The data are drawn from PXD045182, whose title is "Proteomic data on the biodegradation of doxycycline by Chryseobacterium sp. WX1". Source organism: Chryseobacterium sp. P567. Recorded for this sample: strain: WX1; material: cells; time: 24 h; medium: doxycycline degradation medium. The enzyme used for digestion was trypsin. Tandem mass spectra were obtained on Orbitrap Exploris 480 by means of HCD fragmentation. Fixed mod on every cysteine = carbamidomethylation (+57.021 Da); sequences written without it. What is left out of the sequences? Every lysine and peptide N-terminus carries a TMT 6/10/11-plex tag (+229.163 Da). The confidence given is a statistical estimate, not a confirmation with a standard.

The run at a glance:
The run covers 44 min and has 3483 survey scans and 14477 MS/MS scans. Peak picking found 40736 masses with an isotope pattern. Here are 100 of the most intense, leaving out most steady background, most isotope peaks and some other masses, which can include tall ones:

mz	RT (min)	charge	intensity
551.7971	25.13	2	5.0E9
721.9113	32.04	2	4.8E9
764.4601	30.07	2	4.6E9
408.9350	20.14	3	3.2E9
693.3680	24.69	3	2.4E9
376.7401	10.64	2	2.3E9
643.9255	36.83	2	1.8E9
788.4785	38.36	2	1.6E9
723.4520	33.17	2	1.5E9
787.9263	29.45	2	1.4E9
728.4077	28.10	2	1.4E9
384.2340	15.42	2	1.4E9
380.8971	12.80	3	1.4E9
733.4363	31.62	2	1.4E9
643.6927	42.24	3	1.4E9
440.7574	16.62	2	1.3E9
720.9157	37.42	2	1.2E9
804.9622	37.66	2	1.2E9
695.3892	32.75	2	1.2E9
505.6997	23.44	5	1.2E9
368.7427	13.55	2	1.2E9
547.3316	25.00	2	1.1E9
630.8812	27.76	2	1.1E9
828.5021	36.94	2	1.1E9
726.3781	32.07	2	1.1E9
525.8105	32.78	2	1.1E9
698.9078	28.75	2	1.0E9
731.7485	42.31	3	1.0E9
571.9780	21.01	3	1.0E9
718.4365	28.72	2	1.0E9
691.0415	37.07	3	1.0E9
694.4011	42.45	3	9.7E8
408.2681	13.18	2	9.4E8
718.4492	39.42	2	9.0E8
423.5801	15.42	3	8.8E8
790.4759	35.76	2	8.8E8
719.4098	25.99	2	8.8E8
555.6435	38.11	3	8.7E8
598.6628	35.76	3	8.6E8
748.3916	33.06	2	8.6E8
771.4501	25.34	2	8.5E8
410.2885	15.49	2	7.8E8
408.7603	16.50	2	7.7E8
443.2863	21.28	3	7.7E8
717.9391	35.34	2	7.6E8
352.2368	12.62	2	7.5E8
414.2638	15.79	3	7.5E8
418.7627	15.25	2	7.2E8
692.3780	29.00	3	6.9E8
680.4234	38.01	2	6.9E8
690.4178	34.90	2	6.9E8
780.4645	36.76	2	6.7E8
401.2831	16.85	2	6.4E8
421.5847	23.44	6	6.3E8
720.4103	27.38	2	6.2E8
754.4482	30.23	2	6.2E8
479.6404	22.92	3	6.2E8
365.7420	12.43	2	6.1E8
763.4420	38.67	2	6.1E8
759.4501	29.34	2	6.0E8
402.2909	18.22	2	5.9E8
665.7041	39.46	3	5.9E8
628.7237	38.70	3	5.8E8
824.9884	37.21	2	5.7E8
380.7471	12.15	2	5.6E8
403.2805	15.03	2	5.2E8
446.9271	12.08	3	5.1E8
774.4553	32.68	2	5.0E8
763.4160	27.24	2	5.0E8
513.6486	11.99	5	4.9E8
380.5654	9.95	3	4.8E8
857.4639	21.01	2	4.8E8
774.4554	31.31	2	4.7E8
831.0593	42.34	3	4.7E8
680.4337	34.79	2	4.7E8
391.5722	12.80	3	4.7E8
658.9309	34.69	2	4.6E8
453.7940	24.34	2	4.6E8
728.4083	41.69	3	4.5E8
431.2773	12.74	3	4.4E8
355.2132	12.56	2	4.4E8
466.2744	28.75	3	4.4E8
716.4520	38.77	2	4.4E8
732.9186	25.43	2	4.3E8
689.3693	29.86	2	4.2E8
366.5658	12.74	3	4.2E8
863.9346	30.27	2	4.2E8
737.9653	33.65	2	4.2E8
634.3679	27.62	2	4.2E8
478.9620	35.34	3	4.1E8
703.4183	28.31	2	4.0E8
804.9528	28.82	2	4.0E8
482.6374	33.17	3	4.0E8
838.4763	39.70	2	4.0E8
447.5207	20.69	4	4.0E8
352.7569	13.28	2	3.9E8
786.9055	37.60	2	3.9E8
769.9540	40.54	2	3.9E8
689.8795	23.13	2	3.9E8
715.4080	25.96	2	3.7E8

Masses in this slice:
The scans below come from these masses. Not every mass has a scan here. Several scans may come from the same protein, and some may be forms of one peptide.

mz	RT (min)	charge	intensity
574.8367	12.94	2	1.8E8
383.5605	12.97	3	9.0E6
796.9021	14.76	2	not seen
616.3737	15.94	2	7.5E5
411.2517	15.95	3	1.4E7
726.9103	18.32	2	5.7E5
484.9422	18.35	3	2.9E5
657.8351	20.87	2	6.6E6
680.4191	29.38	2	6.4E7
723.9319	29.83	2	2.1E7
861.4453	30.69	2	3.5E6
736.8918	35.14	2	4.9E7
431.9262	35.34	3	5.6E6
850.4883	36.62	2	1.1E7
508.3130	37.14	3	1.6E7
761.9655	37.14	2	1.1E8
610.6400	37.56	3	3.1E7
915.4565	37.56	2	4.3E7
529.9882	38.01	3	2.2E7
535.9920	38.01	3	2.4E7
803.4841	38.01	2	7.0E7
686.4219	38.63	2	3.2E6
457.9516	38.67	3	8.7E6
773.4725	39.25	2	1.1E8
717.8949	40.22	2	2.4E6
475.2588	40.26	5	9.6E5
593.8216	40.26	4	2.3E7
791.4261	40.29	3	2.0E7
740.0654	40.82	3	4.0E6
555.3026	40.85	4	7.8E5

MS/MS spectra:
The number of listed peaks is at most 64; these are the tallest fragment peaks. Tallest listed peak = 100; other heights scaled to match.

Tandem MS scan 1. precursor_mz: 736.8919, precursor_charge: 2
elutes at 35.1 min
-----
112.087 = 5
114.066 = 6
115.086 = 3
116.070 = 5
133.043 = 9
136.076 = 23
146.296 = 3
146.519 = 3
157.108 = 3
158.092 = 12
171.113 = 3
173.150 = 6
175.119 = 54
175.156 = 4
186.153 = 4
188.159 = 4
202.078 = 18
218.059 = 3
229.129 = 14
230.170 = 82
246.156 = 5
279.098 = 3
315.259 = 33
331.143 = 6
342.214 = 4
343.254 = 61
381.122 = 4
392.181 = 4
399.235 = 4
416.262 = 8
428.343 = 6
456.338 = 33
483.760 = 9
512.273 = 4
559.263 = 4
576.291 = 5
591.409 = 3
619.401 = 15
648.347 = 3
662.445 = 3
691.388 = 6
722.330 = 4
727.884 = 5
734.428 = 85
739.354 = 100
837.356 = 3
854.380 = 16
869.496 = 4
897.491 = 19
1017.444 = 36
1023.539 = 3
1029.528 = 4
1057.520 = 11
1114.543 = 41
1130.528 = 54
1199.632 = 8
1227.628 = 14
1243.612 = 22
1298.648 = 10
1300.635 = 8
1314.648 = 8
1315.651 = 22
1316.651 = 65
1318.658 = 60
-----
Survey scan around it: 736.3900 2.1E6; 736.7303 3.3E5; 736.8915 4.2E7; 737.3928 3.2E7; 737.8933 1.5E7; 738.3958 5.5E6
Possible identities:
1. LLYDYCGLAR: 0.99
Source protein: succinate dehydrogenase (EU348_04610, A0A411DJG2, Chryseobacterium indologenes)
Assignments: 739.354 -> y6, 734.428 -> b4, 230.170 -> cleaved tag, 343.254 -> b1, 175.119 -> y1, 1130.528 -> y9, 1114.543 -> b7, 1017.444 -> y8, 456.338 -> b2, 315.259 -> a1, 136.076 -> imm. Y, 897.491 -> b5, 854.380 -> y7, 619.401 -> b3, 229.129 -> y2-NH3, 1227.628 -> b8, 158.092 -> y1-NH3, 1057.520 -> b6, 133.043 -> imm. C(cam), 416.262 -> y4, 1199.632 -> a8, 331.143 -> internal-CGL, 428.343 -> a2, 576.291 -> y5, 112.087 -> imm. R-NH3, 246.156 -> y2, 727.884 -> precursor-H2O²⁺, 722.330 -> y6-NH3, 399.235 -> y4-NH3, 559.263 -> y5-NH3, 381.122 -> internal-YCG, 1029.528 -> a6, 869.496 -> a5, 342.214 -> y3-NH3, 392.181 -> internal-LYD, 171.113 -> internal-GL, 218.059 -> internal-CG, 837.356 -> y7-NH3, 279.098 -> internal-YD, 591.409 -> a3, 157.108 -> y1-H2O

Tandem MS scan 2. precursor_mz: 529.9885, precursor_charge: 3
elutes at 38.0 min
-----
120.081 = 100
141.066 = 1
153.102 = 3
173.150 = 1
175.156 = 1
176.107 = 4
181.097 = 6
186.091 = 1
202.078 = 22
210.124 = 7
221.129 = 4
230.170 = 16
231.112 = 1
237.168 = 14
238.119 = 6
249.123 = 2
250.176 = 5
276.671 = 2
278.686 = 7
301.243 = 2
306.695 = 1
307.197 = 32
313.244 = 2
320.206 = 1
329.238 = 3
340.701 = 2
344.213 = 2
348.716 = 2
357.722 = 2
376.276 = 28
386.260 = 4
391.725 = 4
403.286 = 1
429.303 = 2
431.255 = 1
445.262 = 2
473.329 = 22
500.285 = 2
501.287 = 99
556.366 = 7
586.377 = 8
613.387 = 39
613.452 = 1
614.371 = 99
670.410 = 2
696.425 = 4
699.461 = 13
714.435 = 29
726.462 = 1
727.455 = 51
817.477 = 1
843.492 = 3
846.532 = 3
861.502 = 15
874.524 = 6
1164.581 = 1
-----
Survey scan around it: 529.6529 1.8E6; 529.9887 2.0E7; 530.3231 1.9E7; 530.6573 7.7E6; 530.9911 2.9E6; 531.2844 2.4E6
Possible identities:
1. VGDLIFTGT(-h2o)PK: 0.90
Source protein: FAA hydrolase family protein (EG352_10835, A0AAD1DWF3, Chryseobacterium indologenes)
Assignments: 120.081 -> imm. F, 614.371 -> b4, 501.287 -> b3, 727.455 -> b5, 613.387 -> y4, 307.197 -> y4²⁺, 714.435 -> y5, 376.276 -> y1, 473.329 -> y2, 230.170 -> cleaved tag, 861.502 -> y6, 237.168 -> y2²⁺, 699.461 -> a5, 586.377 -> a4, 556.366 -> y3, 278.686 -> y3²⁺, 238.119 -> internal-GT(-h2o)P, 874.524 -> b6, 181.097 -> internal-T(-h2o)P, 696.425 -> y5-H2O, 386.260 -> b2, 221.129 -> internal-FT-CO, 329.238 -> b1, 153.102 -> internal-T(-h2o)P-CO, 843.492 -> y6-H2O, 846.532 -> a6, 301.243 -> a1, 357.722 -> y5²⁺, 249.123 -> internal-FT, 348.716 -> y5-H2O²⁺, 141.066 -> internal-GT(-h2o), 231.112 -> internal-FT-H2O, 431.255 -> y6²⁺

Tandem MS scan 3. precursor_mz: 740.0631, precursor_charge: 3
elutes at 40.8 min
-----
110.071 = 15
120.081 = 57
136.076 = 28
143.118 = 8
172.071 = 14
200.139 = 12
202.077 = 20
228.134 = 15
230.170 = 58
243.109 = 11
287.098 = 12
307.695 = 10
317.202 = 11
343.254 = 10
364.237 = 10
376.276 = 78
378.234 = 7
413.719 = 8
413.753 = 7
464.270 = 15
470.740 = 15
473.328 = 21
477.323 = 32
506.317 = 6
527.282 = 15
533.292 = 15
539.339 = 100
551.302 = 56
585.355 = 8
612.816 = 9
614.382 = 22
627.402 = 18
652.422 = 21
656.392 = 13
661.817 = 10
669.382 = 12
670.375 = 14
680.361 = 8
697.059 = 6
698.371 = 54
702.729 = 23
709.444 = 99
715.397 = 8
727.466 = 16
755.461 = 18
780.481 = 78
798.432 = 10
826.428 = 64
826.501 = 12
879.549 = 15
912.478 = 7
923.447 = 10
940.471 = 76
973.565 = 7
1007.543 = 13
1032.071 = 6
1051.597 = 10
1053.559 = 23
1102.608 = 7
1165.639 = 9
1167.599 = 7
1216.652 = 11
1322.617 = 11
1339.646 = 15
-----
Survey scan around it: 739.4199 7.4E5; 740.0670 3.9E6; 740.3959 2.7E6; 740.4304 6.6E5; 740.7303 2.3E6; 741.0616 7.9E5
Possible identities:
1. SFSFQNLNGDVAGLYK: 0.90
Source protein: Uncharacterized protein (EU348_09955, A0A411DM96, Chryseobacterium indologenes)
Assignments: 539.339 -> y2, 709.444 -> y4, 376.276 -> y1, 780.481 -> y5, 940.471 -> b6, 826.428 -> b5, 230.170 -> cleaved tag, 120.081 -> imm. F, 551.302 -> b3, 698.371 -> b4, 136.076 -> imm. Y, 1053.559 -> b7, 652.422 -> y3, 228.134 -> internal-NL, 533.292 -> b3-H2O, 879.549 -> y6, 1339.646 -> b10, 464.270 -> b2, 670.375 -> a4, 172.071 -> internal-NG, 287.098 -> internal-NGD, 200.139 -> internal-NL-CO, 243.109 -> internal-QN, 1322.617 -> b10-NH3, 317.202 -> b1, 798.432 -> a5, 923.447 -> b6-NH3, 1051.597 -> y8, 1165.639 -> y9, 680.361 -> b4-H2O, 1167.599 -> b8, 912.478 -> a6

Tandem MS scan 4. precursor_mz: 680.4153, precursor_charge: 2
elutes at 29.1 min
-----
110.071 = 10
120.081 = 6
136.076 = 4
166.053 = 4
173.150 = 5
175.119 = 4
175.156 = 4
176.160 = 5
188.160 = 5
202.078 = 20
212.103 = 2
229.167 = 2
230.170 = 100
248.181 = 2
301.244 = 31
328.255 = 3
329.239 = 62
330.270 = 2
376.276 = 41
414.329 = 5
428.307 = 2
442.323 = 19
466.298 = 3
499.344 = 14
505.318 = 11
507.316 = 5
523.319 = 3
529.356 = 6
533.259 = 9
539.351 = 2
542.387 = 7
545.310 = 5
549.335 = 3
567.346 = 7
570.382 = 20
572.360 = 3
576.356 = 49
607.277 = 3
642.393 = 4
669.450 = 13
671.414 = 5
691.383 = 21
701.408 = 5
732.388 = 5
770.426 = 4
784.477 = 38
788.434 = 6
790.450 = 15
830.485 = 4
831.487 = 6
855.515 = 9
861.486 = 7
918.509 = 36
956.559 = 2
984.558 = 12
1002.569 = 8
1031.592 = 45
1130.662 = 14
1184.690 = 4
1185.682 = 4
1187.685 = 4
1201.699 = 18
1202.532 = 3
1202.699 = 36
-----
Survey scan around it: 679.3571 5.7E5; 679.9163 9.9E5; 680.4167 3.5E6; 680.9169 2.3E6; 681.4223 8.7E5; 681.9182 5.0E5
Possible identities:
1. VLGAVDAEK: 0.99
Source protein: GMP synthase [glutamine-hydrolyzing] (guaA, A0A1Z3VYQ0, Chryseobacterium indologenes)
Assignments: 230.170 -> cleaved tag, 329.239 -> b1, 576.356 -> y3, 1031.592 -> y8, 376.276 -> y1, 784.477 -> b6, 918.509 -> y7, 301.244 -> a1, 691.383 -> y4, 570.382 -> b4, 442.323 -> b2, 790.450 -> y5, 499.344 -> b3, 669.450 -> b5, 984.558 -> b8, 505.318 -> y2, 855.515 -> b7, 861.486 -> y6, 542.387 -> a4, 414.329 -> a2, 671.414 -> precursor-H2O²⁺, 956.559 -> a8

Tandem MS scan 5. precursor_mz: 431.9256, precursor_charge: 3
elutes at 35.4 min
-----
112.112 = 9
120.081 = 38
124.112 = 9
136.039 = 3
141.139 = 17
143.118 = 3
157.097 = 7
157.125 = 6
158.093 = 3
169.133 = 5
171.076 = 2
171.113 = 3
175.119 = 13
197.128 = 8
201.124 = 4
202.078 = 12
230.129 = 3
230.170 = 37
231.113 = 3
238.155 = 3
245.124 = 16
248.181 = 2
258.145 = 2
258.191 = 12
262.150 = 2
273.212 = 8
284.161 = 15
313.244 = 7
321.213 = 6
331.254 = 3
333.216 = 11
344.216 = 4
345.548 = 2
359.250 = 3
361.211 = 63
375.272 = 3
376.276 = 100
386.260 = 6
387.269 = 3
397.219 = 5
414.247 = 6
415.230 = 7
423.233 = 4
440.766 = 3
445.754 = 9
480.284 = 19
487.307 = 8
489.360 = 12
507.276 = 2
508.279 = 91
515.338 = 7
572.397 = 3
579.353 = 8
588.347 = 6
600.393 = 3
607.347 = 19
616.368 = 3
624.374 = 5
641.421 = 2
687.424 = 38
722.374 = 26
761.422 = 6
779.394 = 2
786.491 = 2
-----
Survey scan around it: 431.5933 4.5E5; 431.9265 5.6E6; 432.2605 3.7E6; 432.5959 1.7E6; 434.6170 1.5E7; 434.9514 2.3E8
Possible identities:
1. MFVDT(-h2o)LK: 0.90
Source protein: succinate dehydrogenase (EU348_04610, A0A411DJG2, Chryseobacterium indologenes)
Assignments: 376.276 -> y1, 508.279 -> b2, 361.211 -> b1, 687.424 -> y4, 120.081 -> imm. F, 230.170 -> cleaved tag, 722.374 -> b4, 607.347 -> b3, 480.284 -> a2, 489.360 -> y2, 333.216 -> a1, 579.353 -> a3, 197.128 -> internal-T(-h2o)L, 169.133 -> internal-T(-h2o)L-CO, 344.216 -> y4²⁺, 572.397 -> y3, 359.250 -> y1-NH3, 786.491 -> y5

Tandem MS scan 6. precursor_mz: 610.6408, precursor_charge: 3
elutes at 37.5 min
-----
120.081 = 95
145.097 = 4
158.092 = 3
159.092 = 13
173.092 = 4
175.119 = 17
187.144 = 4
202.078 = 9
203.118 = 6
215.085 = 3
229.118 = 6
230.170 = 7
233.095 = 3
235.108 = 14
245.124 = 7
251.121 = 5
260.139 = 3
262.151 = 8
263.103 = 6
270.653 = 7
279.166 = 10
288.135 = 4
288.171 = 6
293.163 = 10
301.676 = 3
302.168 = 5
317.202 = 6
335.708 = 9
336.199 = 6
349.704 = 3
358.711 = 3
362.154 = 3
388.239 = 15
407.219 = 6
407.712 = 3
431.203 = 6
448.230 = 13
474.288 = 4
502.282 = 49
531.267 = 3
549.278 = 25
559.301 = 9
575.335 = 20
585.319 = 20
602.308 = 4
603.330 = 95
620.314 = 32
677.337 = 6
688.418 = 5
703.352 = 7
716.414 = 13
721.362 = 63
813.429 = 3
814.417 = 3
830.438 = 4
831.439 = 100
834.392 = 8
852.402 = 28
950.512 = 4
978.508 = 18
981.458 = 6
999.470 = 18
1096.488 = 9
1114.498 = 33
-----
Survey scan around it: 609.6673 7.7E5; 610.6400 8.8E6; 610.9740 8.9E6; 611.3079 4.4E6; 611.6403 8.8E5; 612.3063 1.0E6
Possible identities:
1. SANTIDFMTATWSR: 0.99
Source protein: GMP synthase [glutamine-hydrolyzing] (guaA, A0A1Z3VYQ0, Chryseobacterium indologenes)
Assignments: 831.439 -> b6, 120.081 -> imm. F, 603.330 -> b4, 721.362 -> y6, 502.282 -> b3, 1114.498 -> y9, 620.314 -> y5, 852.402 -> y7, 549.278 -> y4, 585.319 -> b4-H2O, 575.335 -> a4, 999.470 -> y8, 978.508 -> b7, 175.119 -> y1, 388.239 -> b2, 235.108 -> internal-DF-CO, 716.414 -> b5, 159.092 -> imm. W, 448.230 -> y3, 1096.488 -> y9-H2O, 834.392 -> y7-H2O, 262.151 -> y2, 230.170 -> cleaved tag, 703.352 -> y6-H2O, 245.124 -> y2-NH3, 229.118 -> internal-ID, 981.458 -> y8-H2O, 317.202 -> b1, 431.203 -> y3-NH3, 263.103 -> internal-DF, 688.418 -> a5, 474.288 -> a3, 602.308 -> y5-H2O, 950.512 -> a7, 288.135 -> internal-TW, 145.097 -> internal-TA-CO, 173.092 -> internal-TA, 215.085 -> internal-MT-H2O, 260.139 -> internal-TW-CO, 233.095 -> internal-MT, 158.092 -> y1-NH3, 814.417 -> b6-NH3, 531.267 -> y4-H2O, 813.429 -> b6-H2O

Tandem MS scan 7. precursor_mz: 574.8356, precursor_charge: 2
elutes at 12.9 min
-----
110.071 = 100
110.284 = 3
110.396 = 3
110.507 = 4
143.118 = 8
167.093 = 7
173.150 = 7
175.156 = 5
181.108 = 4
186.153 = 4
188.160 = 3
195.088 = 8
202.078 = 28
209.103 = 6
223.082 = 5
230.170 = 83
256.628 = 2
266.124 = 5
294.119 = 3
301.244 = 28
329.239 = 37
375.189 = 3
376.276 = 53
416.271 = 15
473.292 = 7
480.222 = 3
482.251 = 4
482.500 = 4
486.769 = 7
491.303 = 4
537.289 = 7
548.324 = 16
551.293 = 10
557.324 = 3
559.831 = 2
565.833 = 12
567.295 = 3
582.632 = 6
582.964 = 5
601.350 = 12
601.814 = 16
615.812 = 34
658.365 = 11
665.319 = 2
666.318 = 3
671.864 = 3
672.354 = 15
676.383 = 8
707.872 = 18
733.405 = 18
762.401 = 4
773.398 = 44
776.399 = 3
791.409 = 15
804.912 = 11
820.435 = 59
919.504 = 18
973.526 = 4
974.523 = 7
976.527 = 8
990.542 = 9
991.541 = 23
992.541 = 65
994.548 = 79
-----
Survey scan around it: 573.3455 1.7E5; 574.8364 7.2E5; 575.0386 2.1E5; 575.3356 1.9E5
Possible identities:
1. VSGQGDK: 0.99
Source protein: succinate dehydrogenase (EU348_04610, A0A411DJG2, Chryseobacterium indologenes)
Assignments: 230.170 -> cleaved tag, 820.435 -> y6, 376.276 -> y1, 773.398 -> b6, 329.239 -> b1, 301.244 -> a1, 733.405 -> y5, 548.324 -> y3, 416.271 -> b2, 565.833 -> precursor-H2O²⁺, 601.350 -> b4, 676.383 -> y4, 473.292 -> b3, 491.303 -> y2

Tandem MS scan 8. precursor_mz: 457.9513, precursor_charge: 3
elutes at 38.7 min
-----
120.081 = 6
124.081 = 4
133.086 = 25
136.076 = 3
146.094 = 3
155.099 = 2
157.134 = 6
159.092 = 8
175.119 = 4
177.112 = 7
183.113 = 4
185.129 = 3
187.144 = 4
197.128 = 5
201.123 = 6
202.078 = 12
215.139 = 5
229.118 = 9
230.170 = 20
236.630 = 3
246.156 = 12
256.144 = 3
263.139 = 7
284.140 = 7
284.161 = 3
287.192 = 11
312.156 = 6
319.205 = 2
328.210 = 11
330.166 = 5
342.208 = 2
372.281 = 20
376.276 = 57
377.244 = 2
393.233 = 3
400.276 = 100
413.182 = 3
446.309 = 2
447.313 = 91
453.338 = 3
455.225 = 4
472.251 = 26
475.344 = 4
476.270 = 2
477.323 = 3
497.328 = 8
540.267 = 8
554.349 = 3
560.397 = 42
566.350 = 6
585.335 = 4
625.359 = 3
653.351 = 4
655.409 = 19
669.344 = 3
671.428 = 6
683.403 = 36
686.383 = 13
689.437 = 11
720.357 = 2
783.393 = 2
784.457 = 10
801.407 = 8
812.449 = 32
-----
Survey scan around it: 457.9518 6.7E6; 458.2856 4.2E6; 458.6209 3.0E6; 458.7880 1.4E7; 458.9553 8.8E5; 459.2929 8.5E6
Possible identities:
1. GLPWELAK: 0.99
Source protein: FAA hydrolase family protein (EG352_10835, A0AAD1DWF3, Chryseobacterium indologenes)
Assignments: 400.276 -> b2, 447.313 -> y2, 376.276 -> y1, 560.397 -> y3, 683.403 -> b4, 812.449 -> b5, 230.170 -> cleaved tag, 372.281 -> a2, 655.409 -> a4, 287.192 -> b1, 689.437 -> y4, 784.457 -> a5, 497.328 -> b3, 159.092 -> imm. W, 284.140 -> internal-PW, 671.428 -> y4-H2O, 157.134 -> internal-LA-CO, 185.129 -> internal-LA, 413.182 -> internal-PWE, 256.144 -> internal-PW-CO

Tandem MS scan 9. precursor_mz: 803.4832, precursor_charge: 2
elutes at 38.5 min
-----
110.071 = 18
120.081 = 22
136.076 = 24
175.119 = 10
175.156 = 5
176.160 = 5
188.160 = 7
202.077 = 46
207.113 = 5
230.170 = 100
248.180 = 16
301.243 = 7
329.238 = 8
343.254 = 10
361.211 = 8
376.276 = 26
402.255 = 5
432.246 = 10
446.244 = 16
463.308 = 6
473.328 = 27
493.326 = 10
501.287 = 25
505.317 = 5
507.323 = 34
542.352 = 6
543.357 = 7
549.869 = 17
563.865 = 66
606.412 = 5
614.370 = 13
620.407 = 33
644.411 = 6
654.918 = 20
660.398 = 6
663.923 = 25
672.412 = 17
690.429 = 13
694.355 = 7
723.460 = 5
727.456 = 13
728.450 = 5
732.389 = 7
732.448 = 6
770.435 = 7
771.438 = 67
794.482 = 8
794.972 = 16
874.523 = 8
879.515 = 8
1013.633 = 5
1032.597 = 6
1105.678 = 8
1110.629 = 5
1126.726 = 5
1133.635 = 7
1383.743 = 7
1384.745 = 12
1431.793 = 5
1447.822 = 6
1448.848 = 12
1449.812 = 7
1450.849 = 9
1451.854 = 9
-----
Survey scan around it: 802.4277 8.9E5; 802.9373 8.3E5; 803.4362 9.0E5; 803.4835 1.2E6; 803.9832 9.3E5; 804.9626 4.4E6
Relative to scan 2, this peptide measures about 18.01 Da heavier. Shared peaks include that scan's b1, b3, b4, b5, b6, y1 and y2. Moved by the same mass: scan 2's y5 to 732.448, y6 to 879.515.
Possible identities:
1. VGDLIFTGTPK: 0.99
Source protein: FAA hydrolase family protein (EG352_10835, A0AAD1DWF3, Chryseobacterium indologenes)
Assignments: 230.170 -> cleaved tag, 473.328 -> y2, 376.276 -> y1, 501.287 -> b3, 120.081 -> imm. F, 794.972 -> precursor-NH3²⁺, 614.370 -> b4, 727.456 -> b5, 1105.678 -> y8, 329.238 -> b1, 874.523 -> b6, 879.515 -> y6, 794.482 -> precursor-H2O²⁺, 1133.635 -> b9, 301.243 -> a1, 732.448 -> y5, 1032.597 -> b8

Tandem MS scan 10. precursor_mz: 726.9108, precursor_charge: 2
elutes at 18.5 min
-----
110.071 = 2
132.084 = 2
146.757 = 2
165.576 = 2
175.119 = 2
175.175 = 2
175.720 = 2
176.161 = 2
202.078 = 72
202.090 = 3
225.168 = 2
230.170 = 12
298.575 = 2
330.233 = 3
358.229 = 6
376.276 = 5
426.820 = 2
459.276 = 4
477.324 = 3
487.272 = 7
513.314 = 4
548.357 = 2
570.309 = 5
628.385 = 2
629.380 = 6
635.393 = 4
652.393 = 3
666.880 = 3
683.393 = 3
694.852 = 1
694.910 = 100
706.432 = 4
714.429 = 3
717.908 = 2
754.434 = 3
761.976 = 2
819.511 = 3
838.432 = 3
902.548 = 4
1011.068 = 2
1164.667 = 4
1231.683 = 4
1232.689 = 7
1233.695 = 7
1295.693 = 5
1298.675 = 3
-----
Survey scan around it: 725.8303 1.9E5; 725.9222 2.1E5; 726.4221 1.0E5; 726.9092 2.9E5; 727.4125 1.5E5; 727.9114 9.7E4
Possible identities:
1. QEM(ox)IASATK: 0.90
Source protein: SIMPL domain-containing protein (EU348_19810, A0A411DSE7, Chryseobacterium indologenes)
Assignments: 694.910 -> precursor-CH4SO²⁺, 230.170 -> cleaved tag, 487.272 -> b2, 358.229 -> b1, 376.276 -> y1, 570.309 -> b3-CH4SO, 902.548 -> y7-CH4SO, 635.393 -> y4, 706.432 -> y5, 459.276 -> a2, 754.434 -> b5-CH4SO, 683.393 -> b4-CH4SO, 330.233 -> a1, 819.511 -> y6, 477.324 -> y2, 548.357 -> y3, 717.908 -> precursor-H2O²⁺

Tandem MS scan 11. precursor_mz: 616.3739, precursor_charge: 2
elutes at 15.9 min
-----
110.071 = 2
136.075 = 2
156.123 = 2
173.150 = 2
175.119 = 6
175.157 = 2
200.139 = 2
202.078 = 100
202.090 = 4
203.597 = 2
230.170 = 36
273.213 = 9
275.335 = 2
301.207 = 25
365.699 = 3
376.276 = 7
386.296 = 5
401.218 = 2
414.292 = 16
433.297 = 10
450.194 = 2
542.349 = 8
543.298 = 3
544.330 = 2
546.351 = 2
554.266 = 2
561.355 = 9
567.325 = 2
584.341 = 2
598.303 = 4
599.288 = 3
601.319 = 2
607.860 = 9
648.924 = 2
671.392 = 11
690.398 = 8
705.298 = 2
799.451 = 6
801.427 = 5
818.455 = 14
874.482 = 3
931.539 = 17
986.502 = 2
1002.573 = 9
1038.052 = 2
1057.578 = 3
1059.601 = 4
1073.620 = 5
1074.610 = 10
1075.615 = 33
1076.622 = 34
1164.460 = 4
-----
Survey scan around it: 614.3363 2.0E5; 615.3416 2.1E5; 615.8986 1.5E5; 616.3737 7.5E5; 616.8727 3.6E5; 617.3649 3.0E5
Possible identities:
1. AIQEQGK: 0.99
Source protein: succinate dehydrogenase (EU348_04610, A0A411DJG2, Chryseobacterium indologenes)
Assignments: 230.170 -> cleaved tag, 301.207 -> b1, 931.539 -> y6, 414.292 -> b2, 818.455 -> y5, 671.392 -> b4, 433.297 -> y2, 561.355 -> y3, 273.213 -> a1, 607.860 -> precursor-NH3²⁺, 690.398 -> y4, 542.349 -> b3, 376.276 -> y1, 799.451 -> b5, 801.427 -> y5-NH3, 386.296 -> a2, 401.218 -> y5-NH3²⁺, 544.330 -> y3-NH3

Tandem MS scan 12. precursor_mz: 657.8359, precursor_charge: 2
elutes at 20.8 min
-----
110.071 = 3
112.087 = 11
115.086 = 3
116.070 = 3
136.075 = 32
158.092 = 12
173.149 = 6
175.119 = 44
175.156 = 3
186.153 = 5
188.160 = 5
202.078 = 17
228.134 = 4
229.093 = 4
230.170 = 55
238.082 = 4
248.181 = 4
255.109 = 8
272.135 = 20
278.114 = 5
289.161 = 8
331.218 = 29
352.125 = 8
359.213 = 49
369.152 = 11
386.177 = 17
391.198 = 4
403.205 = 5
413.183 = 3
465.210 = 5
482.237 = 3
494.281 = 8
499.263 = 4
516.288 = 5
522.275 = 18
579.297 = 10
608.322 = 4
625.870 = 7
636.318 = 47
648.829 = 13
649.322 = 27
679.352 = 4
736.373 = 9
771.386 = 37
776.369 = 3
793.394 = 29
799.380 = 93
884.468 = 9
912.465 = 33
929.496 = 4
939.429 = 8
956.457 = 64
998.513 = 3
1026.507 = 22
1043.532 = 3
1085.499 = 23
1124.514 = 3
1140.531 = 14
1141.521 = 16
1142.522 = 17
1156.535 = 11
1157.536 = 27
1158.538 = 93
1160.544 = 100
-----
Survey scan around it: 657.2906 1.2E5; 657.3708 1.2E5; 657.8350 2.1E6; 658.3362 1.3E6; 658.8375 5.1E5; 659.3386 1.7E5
Possible identities:
1. EYGGYLNNR: 0.99
Source protein: succinate dehydrogenase (EU348_04610, A0A411DJG2, Chryseobacterium indologenes)
Assignments: 799.380 -> b5, 956.457 -> y8, 230.170 -> cleaved tag, 359.213 -> b1, 636.318 -> b4, 175.119 -> y1, 771.386 -> a5, 912.465 -> b6, 136.075 -> imm. Y, 331.218 -> a1, 793.394 -> y7, 649.322 -> precursor-NH3²⁺, 1026.507 -> b7, 272.135 -> y2-NH3, 522.275 -> b2, 386.177 -> y3-NH3, 648.829 -> precursor-H2O²⁺, 158.092 -> y1-NH3, 112.087 -> imm. R-NH3, 579.297 -> b3, 736.373 -> y6, 884.468 -> a6, 289.161 -> y2, 494.281 -> a2, 939.429 -> y8-NH3, 516.288 -> y4, 403.205 -> y3, 278.114 -> internal-YGG, 228.134 -> internal-LN, 229.093 -> internal-NN, 679.352 -> y5, 499.263 -> y4-NH3, 391.198 -> internal-YLN, 608.322 -> a4, 998.513 -> a7, 776.369 -> y7-NH3

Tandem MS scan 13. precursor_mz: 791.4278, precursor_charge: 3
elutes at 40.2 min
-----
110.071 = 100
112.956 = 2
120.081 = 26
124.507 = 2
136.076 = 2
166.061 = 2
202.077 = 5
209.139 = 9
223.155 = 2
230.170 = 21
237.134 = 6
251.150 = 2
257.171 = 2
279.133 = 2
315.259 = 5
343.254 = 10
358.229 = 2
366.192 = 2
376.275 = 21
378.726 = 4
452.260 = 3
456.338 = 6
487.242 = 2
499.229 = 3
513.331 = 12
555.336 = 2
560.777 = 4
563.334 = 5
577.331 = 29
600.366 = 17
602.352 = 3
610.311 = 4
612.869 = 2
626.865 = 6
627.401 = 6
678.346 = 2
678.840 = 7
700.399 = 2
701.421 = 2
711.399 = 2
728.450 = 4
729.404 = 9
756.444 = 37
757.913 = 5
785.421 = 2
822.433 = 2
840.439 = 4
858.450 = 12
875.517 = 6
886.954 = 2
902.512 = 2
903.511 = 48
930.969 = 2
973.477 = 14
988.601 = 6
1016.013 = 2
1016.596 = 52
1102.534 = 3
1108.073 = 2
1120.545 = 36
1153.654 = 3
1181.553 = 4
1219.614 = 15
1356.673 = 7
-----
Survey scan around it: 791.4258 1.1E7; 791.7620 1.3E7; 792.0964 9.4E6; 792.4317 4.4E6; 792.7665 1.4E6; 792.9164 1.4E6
Possible identities:
1. IIGNEFIHVFDEESHK: 0.99
Source protein: GMP synthase [glutamine-hydrolyzing] (guaA, A0A1Z3VYQ0, Chryseobacterium indologenes)
Assignments: 110.071 -> imm. H, 1016.596 -> b7, 903.511 -> b6, 756.444 -> b5, 1120.545 -> y7, 577.331 -> b8²⁺, 120.081 -> imm. F, 230.170 -> cleaved tag, 376.275 -> y1, 600.366 -> y3, 1219.614 -> y8, 973.477 -> y6, 858.450 -> y5, 513.331 -> y2, 343.254 -> b1, 729.404 -> y4, 209.139 -> internal-HV-CO, 678.840 -> y9²⁺, 1356.673 -> y9, 237.134 -> internal-HV, 875.517 -> a6, 626.865 -> b9²⁺, 988.601 -> a7, 456.338 -> b2, 627.401 -> b4, 757.913 -> b11²⁺, 315.259 -> a1, 728.450 -> a5, 560.777 -> y7²⁺, 610.311 -> y8²⁺, 840.439 -> y5-H2O, 1153.654 -> b8, 1102.534 -> y7-H2O, 499.229 -> internal-HVFD, 251.150 -> internal-IH, 822.433 -> b12²⁺, 700.399 -> b10²⁺, 711.399 -> y4-H2O, 886.954 -> b13²⁺, 223.155 -> internal-IH-CO, 257.171 -> y2²⁺, 785.421 -> precursor-H2O³⁺, 487.242 -> y6²⁺

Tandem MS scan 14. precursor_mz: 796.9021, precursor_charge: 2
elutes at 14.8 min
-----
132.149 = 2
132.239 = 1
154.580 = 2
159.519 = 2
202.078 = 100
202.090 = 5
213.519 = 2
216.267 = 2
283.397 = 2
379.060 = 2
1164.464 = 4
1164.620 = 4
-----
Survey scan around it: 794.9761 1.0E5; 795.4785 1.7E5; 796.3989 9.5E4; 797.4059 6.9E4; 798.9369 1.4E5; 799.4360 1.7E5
Possible identities: no confident match

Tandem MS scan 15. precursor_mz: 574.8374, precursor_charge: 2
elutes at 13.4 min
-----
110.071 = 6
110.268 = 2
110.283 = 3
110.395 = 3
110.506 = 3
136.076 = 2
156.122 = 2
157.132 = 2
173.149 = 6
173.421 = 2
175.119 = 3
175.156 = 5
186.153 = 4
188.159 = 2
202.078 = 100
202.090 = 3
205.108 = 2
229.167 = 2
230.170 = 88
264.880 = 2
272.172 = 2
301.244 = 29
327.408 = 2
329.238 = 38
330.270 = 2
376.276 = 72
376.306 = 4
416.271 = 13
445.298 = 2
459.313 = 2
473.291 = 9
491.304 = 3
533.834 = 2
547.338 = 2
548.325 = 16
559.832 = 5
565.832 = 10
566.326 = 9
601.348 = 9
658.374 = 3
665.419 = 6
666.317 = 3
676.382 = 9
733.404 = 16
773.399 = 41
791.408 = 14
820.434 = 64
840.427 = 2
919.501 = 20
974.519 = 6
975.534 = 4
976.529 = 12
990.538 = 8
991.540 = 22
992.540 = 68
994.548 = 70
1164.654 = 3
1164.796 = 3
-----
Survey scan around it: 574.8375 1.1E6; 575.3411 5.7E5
The same precursor as scan 7. Shared peaks include that scan's b4, b6, y1, y2, y3, y4, y5 and y6.
Possible identities:
1. VSGQGDK: 0.99
Source protein: succinate dehydrogenase (EU348_04610, A0A411DJG2, Chryseobacterium indologenes)
Assignments: 230.170 -> cleaved tag, 376.276 -> y1, 820.434 -> y6, 773.399 -> b6, 329.238 -> b1, 301.244 -> a1, 548.325 -> y3, 733.404 -> y5, 416.271 -> b2, 565.832 -> precursor-H2O²⁺, 601.348 -> b4, 566.326 -> precursor-NH3²⁺, 473.291 -> b3, 676.382 -> y4, 491.304 -> y2, 658.374 -> b5, 445.298 -> a3

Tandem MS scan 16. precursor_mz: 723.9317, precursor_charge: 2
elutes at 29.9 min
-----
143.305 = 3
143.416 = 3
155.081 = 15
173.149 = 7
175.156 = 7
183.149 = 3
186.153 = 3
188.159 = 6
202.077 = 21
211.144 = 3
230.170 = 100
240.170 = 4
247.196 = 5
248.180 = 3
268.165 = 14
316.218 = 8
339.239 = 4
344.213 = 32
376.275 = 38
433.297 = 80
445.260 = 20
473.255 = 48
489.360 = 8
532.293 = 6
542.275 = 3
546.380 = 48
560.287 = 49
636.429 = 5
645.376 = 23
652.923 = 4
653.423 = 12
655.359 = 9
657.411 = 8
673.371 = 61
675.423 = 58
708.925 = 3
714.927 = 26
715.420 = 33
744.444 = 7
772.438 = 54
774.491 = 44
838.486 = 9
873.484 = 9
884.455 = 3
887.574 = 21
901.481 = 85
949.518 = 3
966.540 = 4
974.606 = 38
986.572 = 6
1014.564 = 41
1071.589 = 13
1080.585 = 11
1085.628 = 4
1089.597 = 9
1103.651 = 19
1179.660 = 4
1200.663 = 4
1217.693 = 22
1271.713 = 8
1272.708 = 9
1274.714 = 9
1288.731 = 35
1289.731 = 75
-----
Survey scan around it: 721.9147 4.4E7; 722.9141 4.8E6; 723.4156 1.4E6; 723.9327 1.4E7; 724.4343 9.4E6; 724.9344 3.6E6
Possible identities:
1. NESLVEIGK: 0.99
Source protein: Uncharacterized protein (EU348_09955, A0A411DM96, Chryseobacterium indologenes)
Assignments: 230.170 -> cleaved tag, 901.481 -> b6, 433.297 -> y2, 673.371 -> b4, 675.423 -> y4, 772.438 -> b5, 560.287 -> b3, 473.255 -> b2, 546.380 -> y3, 774.491 -> y5, 1014.564 -> b7, 376.275 -> y1, 974.606 -> y7, 715.420 -> precursor-NH3²⁺, 344.213 -> b1, 714.927 -> precursor-H2O²⁺, 645.376 -> a4, 887.574 -> y6, 445.260 -> a2, 1103.651 -> y8, 1071.589 -> b8, 873.484 -> a6, 655.359 -> b4-H2O, 316.218 -> a1, 657.411 -> y4-H2O, 744.444 -> a5, 532.293 -> a3, 986.572 -> a7, 542.275 -> b3-H2O, 884.455 -> b6-NH3

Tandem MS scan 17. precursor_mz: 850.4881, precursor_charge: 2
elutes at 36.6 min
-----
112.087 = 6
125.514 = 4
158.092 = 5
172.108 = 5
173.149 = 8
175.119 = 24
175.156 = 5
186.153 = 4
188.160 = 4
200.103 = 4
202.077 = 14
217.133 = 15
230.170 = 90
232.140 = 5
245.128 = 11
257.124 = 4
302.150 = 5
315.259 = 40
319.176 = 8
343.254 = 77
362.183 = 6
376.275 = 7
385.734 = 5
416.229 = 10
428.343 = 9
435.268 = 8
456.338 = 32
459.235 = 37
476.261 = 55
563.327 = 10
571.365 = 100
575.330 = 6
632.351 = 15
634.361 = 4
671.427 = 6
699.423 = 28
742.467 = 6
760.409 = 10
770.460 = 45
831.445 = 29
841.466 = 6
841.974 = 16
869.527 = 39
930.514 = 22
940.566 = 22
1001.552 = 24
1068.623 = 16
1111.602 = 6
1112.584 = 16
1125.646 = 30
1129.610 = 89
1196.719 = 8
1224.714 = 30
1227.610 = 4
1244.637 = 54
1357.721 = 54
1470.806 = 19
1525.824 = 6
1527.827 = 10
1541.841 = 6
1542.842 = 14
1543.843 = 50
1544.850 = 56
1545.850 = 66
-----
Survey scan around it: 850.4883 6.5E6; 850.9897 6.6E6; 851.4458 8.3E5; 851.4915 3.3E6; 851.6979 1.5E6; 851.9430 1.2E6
Possible identities:
1. LIDQAVAQGVPFGR: 0.99
Source protein: succinate dehydrogenase (EU348_04610, A0A411DJG2, Chryseobacterium indologenes)
Assignments: 571.365 -> b3, 230.170 -> cleaved tag, 1129.610 -> y11, 343.254 -> b1, 476.261 -> y4, 1244.637 -> y12, 1357.721 -> y13, 770.460 -> b5, 315.259 -> a1, 869.527 -> b6, 459.235 -> y4-NH3, 456.338 -> b2, 1224.714 -> b10, 1125.646 -> b9, 831.445 -> y8, 699.423 -> b4, 175.119 -> y1, 1001.552 -> y10, 940.566 -> b7, 930.514 -> y9, 1068.623 -> b8, 841.974 -> precursor-NH3²⁺, 1112.584 -> y11-NH3, 632.351 -> y6, 217.133 -> internal-PF-CO, 245.128 -> internal-PF, 416.229 -> y8²⁺, 760.409 -> y7, 428.343 -> a2, 1196.719 -> a10, 362.183 -> y3-NH3, 742.467 -> a5, 671.427 -> a4, 112.087 -> imm. R-NH3, 575.330 -> y5, 232.140 -> y2, 158.092 -> y1-NH3, 172.108 -> internal-QA-CO, 302.150 -> internal-PFG, 257.124 -> internal-AQG, 1227.610 -> y12-NH3, 200.103 -> internal-QA

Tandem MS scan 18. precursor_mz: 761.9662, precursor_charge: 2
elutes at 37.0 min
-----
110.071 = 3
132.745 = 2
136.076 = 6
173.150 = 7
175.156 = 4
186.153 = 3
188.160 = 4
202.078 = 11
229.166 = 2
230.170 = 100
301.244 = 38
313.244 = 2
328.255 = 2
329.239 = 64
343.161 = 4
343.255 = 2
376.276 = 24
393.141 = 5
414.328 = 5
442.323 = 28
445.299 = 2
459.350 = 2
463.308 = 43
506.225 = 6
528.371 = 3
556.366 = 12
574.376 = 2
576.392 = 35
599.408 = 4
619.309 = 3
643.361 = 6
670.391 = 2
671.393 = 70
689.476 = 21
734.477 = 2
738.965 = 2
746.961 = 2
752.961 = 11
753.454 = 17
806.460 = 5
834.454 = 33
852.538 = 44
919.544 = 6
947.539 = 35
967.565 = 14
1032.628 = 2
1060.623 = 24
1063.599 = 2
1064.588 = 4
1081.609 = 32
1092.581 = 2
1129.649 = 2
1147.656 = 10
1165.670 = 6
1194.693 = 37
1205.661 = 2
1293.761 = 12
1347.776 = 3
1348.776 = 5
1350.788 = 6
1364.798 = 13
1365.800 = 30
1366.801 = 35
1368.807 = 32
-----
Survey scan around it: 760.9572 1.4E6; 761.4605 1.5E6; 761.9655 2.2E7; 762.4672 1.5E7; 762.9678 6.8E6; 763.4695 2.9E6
Possible identities:
1. VINDYLLSK: 0.99
Source protein: SIMPL domain-containing protein (EU348_19810, A0A411DSE7, Chryseobacterium indologenes)
Assignments: 230.170 -> cleaved tag, 671.393 -> b4, 329.239 -> b1, 852.538 -> y5, 463.308 -> y2, 301.244 -> a1, 1194.693 -> y8, 947.539 -> b6, 576.392 -> y3, 834.454 -> b5, 1081.609 -> y7, 442.323 -> b2, 1060.623 -> b7, 376.276 -> y1, 689.476 -> y4, 753.454 -> precursor-NH3²⁺, 967.565 -> y6, 556.366 -> b3, 752.961 -> precursor-H2O²⁺, 1147.656 -> b8, 506.225 -> internal-INDY, 919.544 -> a6, 136.076 -> imm. Y, 806.460 -> a5, 393.141 -> internal-NDY, 414.328 -> a2, 343.161 -> internal-IND, 1064.588 -> y7-NH3, 528.371 -> a3, 1129.649 -> b8-H2O, 1032.628 -> a7, 1063.599 -> y7-H2O, 445.299 -> y2-H2O

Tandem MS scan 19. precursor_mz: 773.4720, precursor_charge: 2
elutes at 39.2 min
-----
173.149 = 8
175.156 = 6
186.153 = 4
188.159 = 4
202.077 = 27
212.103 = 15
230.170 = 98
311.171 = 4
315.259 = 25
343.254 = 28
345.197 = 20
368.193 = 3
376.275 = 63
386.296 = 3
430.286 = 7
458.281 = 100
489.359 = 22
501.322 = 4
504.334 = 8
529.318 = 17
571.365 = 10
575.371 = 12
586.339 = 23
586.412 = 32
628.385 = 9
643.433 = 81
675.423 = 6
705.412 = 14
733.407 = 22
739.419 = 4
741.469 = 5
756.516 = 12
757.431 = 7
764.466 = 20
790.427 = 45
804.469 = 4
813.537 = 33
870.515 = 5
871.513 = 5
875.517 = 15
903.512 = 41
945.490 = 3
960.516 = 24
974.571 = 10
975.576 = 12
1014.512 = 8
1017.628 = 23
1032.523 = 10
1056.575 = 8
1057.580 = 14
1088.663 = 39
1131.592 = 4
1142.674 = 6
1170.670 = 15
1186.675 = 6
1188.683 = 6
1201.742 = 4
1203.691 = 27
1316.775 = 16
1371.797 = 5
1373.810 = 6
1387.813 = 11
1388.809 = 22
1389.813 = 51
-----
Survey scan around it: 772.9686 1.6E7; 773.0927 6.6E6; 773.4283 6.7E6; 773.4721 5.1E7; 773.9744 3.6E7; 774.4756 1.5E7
Possible identities:
1. IDAGFGIGPLK: 0.99
Source protein: succinate dehydrogenase (EU348_04610, A0A411DJG2, Chryseobacterium indologenes)
Assignments: 458.281 -> b2, 230.170 -> cleaved tag, 643.433 -> y4, 376.275 -> y1, 790.427 -> b6, 903.512 -> b7, 1088.663 -> y9, 813.537 -> y6, 586.412 -> y3, 343.254 -> b1, 1203.691 -> y10, 315.259 -> a1, 1017.628 -> y8, 586.339 -> b4, 733.407 -> b5, 489.359 -> y2, 764.466 -> precursor-H2O²⁺, 529.318 -> b3, 875.517 -> a7, 1170.670 -> b10, 705.412 -> a5, 1057.580 -> b9, 756.516 -> y5, 430.286 -> a2, 1142.674 -> a10, 1186.675 -> y10-NH3, 501.322 -> a3

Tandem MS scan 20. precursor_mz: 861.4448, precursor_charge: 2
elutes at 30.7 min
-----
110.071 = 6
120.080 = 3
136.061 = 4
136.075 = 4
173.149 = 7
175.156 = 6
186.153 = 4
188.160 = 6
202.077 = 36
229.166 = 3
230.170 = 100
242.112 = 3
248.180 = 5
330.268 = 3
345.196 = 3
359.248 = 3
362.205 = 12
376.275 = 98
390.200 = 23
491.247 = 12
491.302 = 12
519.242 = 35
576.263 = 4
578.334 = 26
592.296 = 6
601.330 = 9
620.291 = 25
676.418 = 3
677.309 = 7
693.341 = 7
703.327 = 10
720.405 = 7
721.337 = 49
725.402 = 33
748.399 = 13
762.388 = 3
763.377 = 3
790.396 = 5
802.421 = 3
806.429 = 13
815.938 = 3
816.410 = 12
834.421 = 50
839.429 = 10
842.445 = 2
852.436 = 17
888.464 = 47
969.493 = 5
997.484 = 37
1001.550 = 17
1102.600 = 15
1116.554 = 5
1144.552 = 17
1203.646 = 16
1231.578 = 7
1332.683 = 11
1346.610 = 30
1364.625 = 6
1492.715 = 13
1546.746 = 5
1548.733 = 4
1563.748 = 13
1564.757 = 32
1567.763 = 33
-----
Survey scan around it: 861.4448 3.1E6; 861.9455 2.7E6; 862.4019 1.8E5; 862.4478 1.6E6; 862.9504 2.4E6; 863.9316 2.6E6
Possible identities:
1. CETTIYFSDK: 0.99
Source protein: VCBS repeat-containing protein (EU348_09460, A0A411DU47, Chryseobacterium indologenes)
Assignments: 230.170 -> cleaved tag, 376.275 -> y1, 834.421 -> b5, 721.337 -> b4, 888.464 -> y5, 997.484 -> b6, 519.242 -> b2, 725.402 -> y4, 1346.610 -> b9, 578.334 -> y3, 620.291 -> b3, 390.200 -> b1, 1144.552 -> b7, 852.436 -> precursor-H2O²⁺, 1001.550 -> y6, 1203.646 -> y8, 1102.600 -> y7, 806.429 -> a5, 816.410 -> b5-H2O, 362.205 -> a1, 491.247 -> a2, 491.302 -> y2, 1332.683 -> y9, 703.327 -> b4-H2O, 1231.578 -> b8, 693.341 -> a4, 592.296 -> a3, 969.493 -> a6, 1116.554 -> a7, 136.075 -> imm. Y, 120.080 -> imm. F, 359.248 -> y1-NH3

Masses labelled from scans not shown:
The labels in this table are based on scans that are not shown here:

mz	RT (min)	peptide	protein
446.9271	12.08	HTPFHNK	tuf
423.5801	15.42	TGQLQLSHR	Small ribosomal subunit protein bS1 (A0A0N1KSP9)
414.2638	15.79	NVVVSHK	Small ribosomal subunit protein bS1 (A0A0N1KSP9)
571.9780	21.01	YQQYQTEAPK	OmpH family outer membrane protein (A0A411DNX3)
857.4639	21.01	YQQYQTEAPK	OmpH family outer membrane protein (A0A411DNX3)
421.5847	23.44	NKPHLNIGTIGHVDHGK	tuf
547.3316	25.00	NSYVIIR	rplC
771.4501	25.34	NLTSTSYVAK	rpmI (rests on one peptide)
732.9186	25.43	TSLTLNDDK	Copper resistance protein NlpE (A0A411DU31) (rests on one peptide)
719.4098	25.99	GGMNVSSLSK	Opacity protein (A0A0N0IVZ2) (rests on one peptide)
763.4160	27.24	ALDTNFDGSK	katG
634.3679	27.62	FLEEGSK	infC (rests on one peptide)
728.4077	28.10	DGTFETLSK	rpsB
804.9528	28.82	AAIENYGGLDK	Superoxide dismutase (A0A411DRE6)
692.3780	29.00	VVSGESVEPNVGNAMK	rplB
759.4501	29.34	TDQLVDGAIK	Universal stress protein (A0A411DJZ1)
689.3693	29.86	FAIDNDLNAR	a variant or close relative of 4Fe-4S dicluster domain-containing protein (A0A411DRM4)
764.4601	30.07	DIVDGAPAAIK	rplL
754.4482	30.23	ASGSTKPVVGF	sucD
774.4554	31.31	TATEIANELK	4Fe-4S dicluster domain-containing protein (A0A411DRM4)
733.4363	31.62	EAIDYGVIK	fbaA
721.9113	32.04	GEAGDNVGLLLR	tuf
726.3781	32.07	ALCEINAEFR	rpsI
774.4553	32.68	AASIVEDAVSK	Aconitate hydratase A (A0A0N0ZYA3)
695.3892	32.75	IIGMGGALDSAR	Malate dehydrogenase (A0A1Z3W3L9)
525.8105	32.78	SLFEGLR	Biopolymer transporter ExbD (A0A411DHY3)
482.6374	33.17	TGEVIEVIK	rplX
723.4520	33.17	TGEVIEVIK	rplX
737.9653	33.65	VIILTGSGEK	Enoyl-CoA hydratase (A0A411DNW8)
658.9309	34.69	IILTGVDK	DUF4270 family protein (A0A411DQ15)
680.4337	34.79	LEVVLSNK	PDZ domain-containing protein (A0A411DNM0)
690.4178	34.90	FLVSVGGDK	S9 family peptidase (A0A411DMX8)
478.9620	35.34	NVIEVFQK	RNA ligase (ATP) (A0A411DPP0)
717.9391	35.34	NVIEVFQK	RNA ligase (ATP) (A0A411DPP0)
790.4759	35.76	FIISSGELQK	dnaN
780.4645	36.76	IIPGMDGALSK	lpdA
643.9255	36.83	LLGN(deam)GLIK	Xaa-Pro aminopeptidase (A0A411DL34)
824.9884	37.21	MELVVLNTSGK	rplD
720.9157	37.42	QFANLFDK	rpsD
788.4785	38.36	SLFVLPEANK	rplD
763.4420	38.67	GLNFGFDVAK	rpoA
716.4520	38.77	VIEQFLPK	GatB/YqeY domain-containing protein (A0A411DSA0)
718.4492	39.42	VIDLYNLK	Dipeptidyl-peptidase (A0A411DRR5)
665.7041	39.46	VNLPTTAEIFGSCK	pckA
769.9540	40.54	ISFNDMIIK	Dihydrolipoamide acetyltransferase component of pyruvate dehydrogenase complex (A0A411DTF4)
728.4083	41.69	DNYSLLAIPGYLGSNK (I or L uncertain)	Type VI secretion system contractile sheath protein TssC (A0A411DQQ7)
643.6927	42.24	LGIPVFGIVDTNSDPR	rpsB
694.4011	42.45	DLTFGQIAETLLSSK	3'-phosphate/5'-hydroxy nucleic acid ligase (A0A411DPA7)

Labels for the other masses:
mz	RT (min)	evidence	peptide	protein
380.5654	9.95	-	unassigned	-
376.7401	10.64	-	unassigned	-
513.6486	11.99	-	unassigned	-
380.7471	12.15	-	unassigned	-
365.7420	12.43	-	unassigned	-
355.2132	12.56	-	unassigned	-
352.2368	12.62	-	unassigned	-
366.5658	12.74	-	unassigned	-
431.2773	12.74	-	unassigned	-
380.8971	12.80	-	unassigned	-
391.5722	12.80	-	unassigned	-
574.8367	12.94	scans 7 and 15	VSGQGDK	succinate dehydrogenase (A0A411DJG2)
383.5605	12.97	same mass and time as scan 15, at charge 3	VSGQGDK	succinate dehydrogenase (A0A411DJG2)
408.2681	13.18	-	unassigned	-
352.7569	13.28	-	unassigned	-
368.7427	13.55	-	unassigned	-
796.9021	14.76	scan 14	unassigned	-
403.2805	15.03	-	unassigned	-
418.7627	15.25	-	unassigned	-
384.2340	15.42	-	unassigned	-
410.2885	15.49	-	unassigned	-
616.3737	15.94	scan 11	AIQEQGK	succinate dehydrogenase (A0A411DJG2)
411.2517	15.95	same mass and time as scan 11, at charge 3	AIQEQGK	succinate dehydrogenase (A0A411DJG2)
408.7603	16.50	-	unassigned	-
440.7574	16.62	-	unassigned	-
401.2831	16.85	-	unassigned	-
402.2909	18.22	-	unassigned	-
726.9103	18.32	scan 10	QEM(ox)IASATK	SIMPL domain-containing protein (A0A411DSE7)
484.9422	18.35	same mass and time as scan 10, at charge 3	QEM(ox)IASATK	SIMPL domain-containing protein (A0A411DSE7)
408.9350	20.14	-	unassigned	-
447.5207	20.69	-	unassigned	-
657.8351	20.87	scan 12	EYGGYLNNR	succinate dehydrogenase (A0A411DJG2)
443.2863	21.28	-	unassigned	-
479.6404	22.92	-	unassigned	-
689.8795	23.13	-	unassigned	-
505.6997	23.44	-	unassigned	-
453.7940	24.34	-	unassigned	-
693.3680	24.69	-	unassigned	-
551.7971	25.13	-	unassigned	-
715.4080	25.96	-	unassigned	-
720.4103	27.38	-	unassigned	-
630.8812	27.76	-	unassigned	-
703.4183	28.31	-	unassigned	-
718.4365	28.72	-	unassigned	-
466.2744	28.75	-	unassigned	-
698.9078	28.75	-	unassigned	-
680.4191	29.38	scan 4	VLGAVDAEK	guaA
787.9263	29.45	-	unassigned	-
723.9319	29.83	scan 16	NESLVEIGK	Uncharacterized protein (A0A411DM96)
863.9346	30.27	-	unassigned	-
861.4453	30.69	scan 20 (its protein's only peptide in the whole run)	CETTIYFSDK	VCBS repeat-containing protein (A0A411DU47) (rests on one peptide)
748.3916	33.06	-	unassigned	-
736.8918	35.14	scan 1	LLYDYCGLAR	succinate dehydrogenase (A0A411DJG2)
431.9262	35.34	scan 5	MFVDT(-h2o)LK	succinate dehydrogenase (A0A411DJG2)
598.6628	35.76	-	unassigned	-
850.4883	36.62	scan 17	LIDQAVAQGVPFGR	succinate dehydrogenase (A0A411DJG2)
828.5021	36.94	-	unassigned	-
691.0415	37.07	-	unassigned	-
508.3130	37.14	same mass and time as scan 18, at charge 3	VINDYLLSK	SIMPL domain-containing protein (A0A411DSE7)
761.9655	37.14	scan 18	VINDYLLSK	SIMPL domain-containing protein (A0A411DSE7)
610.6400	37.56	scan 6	SANTIDFMTATWSR	guaA
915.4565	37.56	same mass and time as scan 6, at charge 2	SANTIDFMTATWSR	guaA
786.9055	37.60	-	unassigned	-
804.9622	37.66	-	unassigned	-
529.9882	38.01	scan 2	VGDLIFTGT(-h2o)PK	FAA hydrolase family protein (A0AAD1DWF3)
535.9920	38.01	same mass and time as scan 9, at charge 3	VGDLIFTGTPK	FAA hydrolase family protein (A0AAD1DWF3)
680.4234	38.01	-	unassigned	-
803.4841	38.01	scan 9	VGDLIFTGTPK	FAA hydrolase family protein (A0AAD1DWF3)
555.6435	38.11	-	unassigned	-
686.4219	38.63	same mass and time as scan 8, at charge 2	GLPWELAK	FAA hydrolase family protein (A0AAD1DWF3)
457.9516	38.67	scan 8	GLPWELAK	FAA hydrolase family protein (A0AAD1DWF3)
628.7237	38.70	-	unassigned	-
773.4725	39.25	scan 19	IDAGFGIGPLK	succinate dehydrogenase (A0A411DJG2)
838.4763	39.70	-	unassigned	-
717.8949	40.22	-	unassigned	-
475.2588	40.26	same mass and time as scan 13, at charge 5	IIGNEFIHVFDEESHK	guaA
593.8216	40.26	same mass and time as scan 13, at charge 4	IIGNEFIHVFDEESHK	guaA
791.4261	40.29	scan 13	IIGNEFIHVFDEESHK	guaA
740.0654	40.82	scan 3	SFSFQNLNGDVAGLYK	Uncharacterized protein (A0A411DM96)
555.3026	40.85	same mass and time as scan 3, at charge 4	SFSFQNLNGDVAGLYK	Uncharacterized protein (A0A411DM96)
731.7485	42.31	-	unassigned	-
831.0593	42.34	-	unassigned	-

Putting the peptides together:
- Scans 1, 5, 7, 11, 12, 15, 17 and 19: 7 peptides of succinate dehydrogenase (EU348_04610, A0A411DJG2, Chryseobacterium indologenes). These scans cover residues 96-102, 123-145, 341-351, 361-367, 509-518 and 543-549 of its 638 residues.
- Scans 2, 8 and 9: 2 peptides of FAA hydrolase family protein (EG352_10835, A0AAD1DWF3, Chryseobacterium indologenes). These scans cover residues 98-105 and 165-175 of its 201 residues.
- Scans 3 and 16: 2 peptides of Uncharacterized protein (EU348_09955, A0A411DM96, Chryseobacterium indologenes). These scans cover residues 25-33 and 63-78 of its 186 residues.
- Scans 4, 6 and 13: 3 peptides of GMP synthase [glutamine-hydrolyzing] (guaA, A0A1Z3VYQ0, Chryseobacterium indologenes). These scans cover residues 295-310, 396-404 and 458-471 of its 509 residues.
- Scans 10 and 18: 2 peptides of SIMPL domain-containing protein (EU348_19810, A0A411DSE7, Chryseobacterium indologenes). These scans cover residues 77-85 and 171-179 of its 244 residues.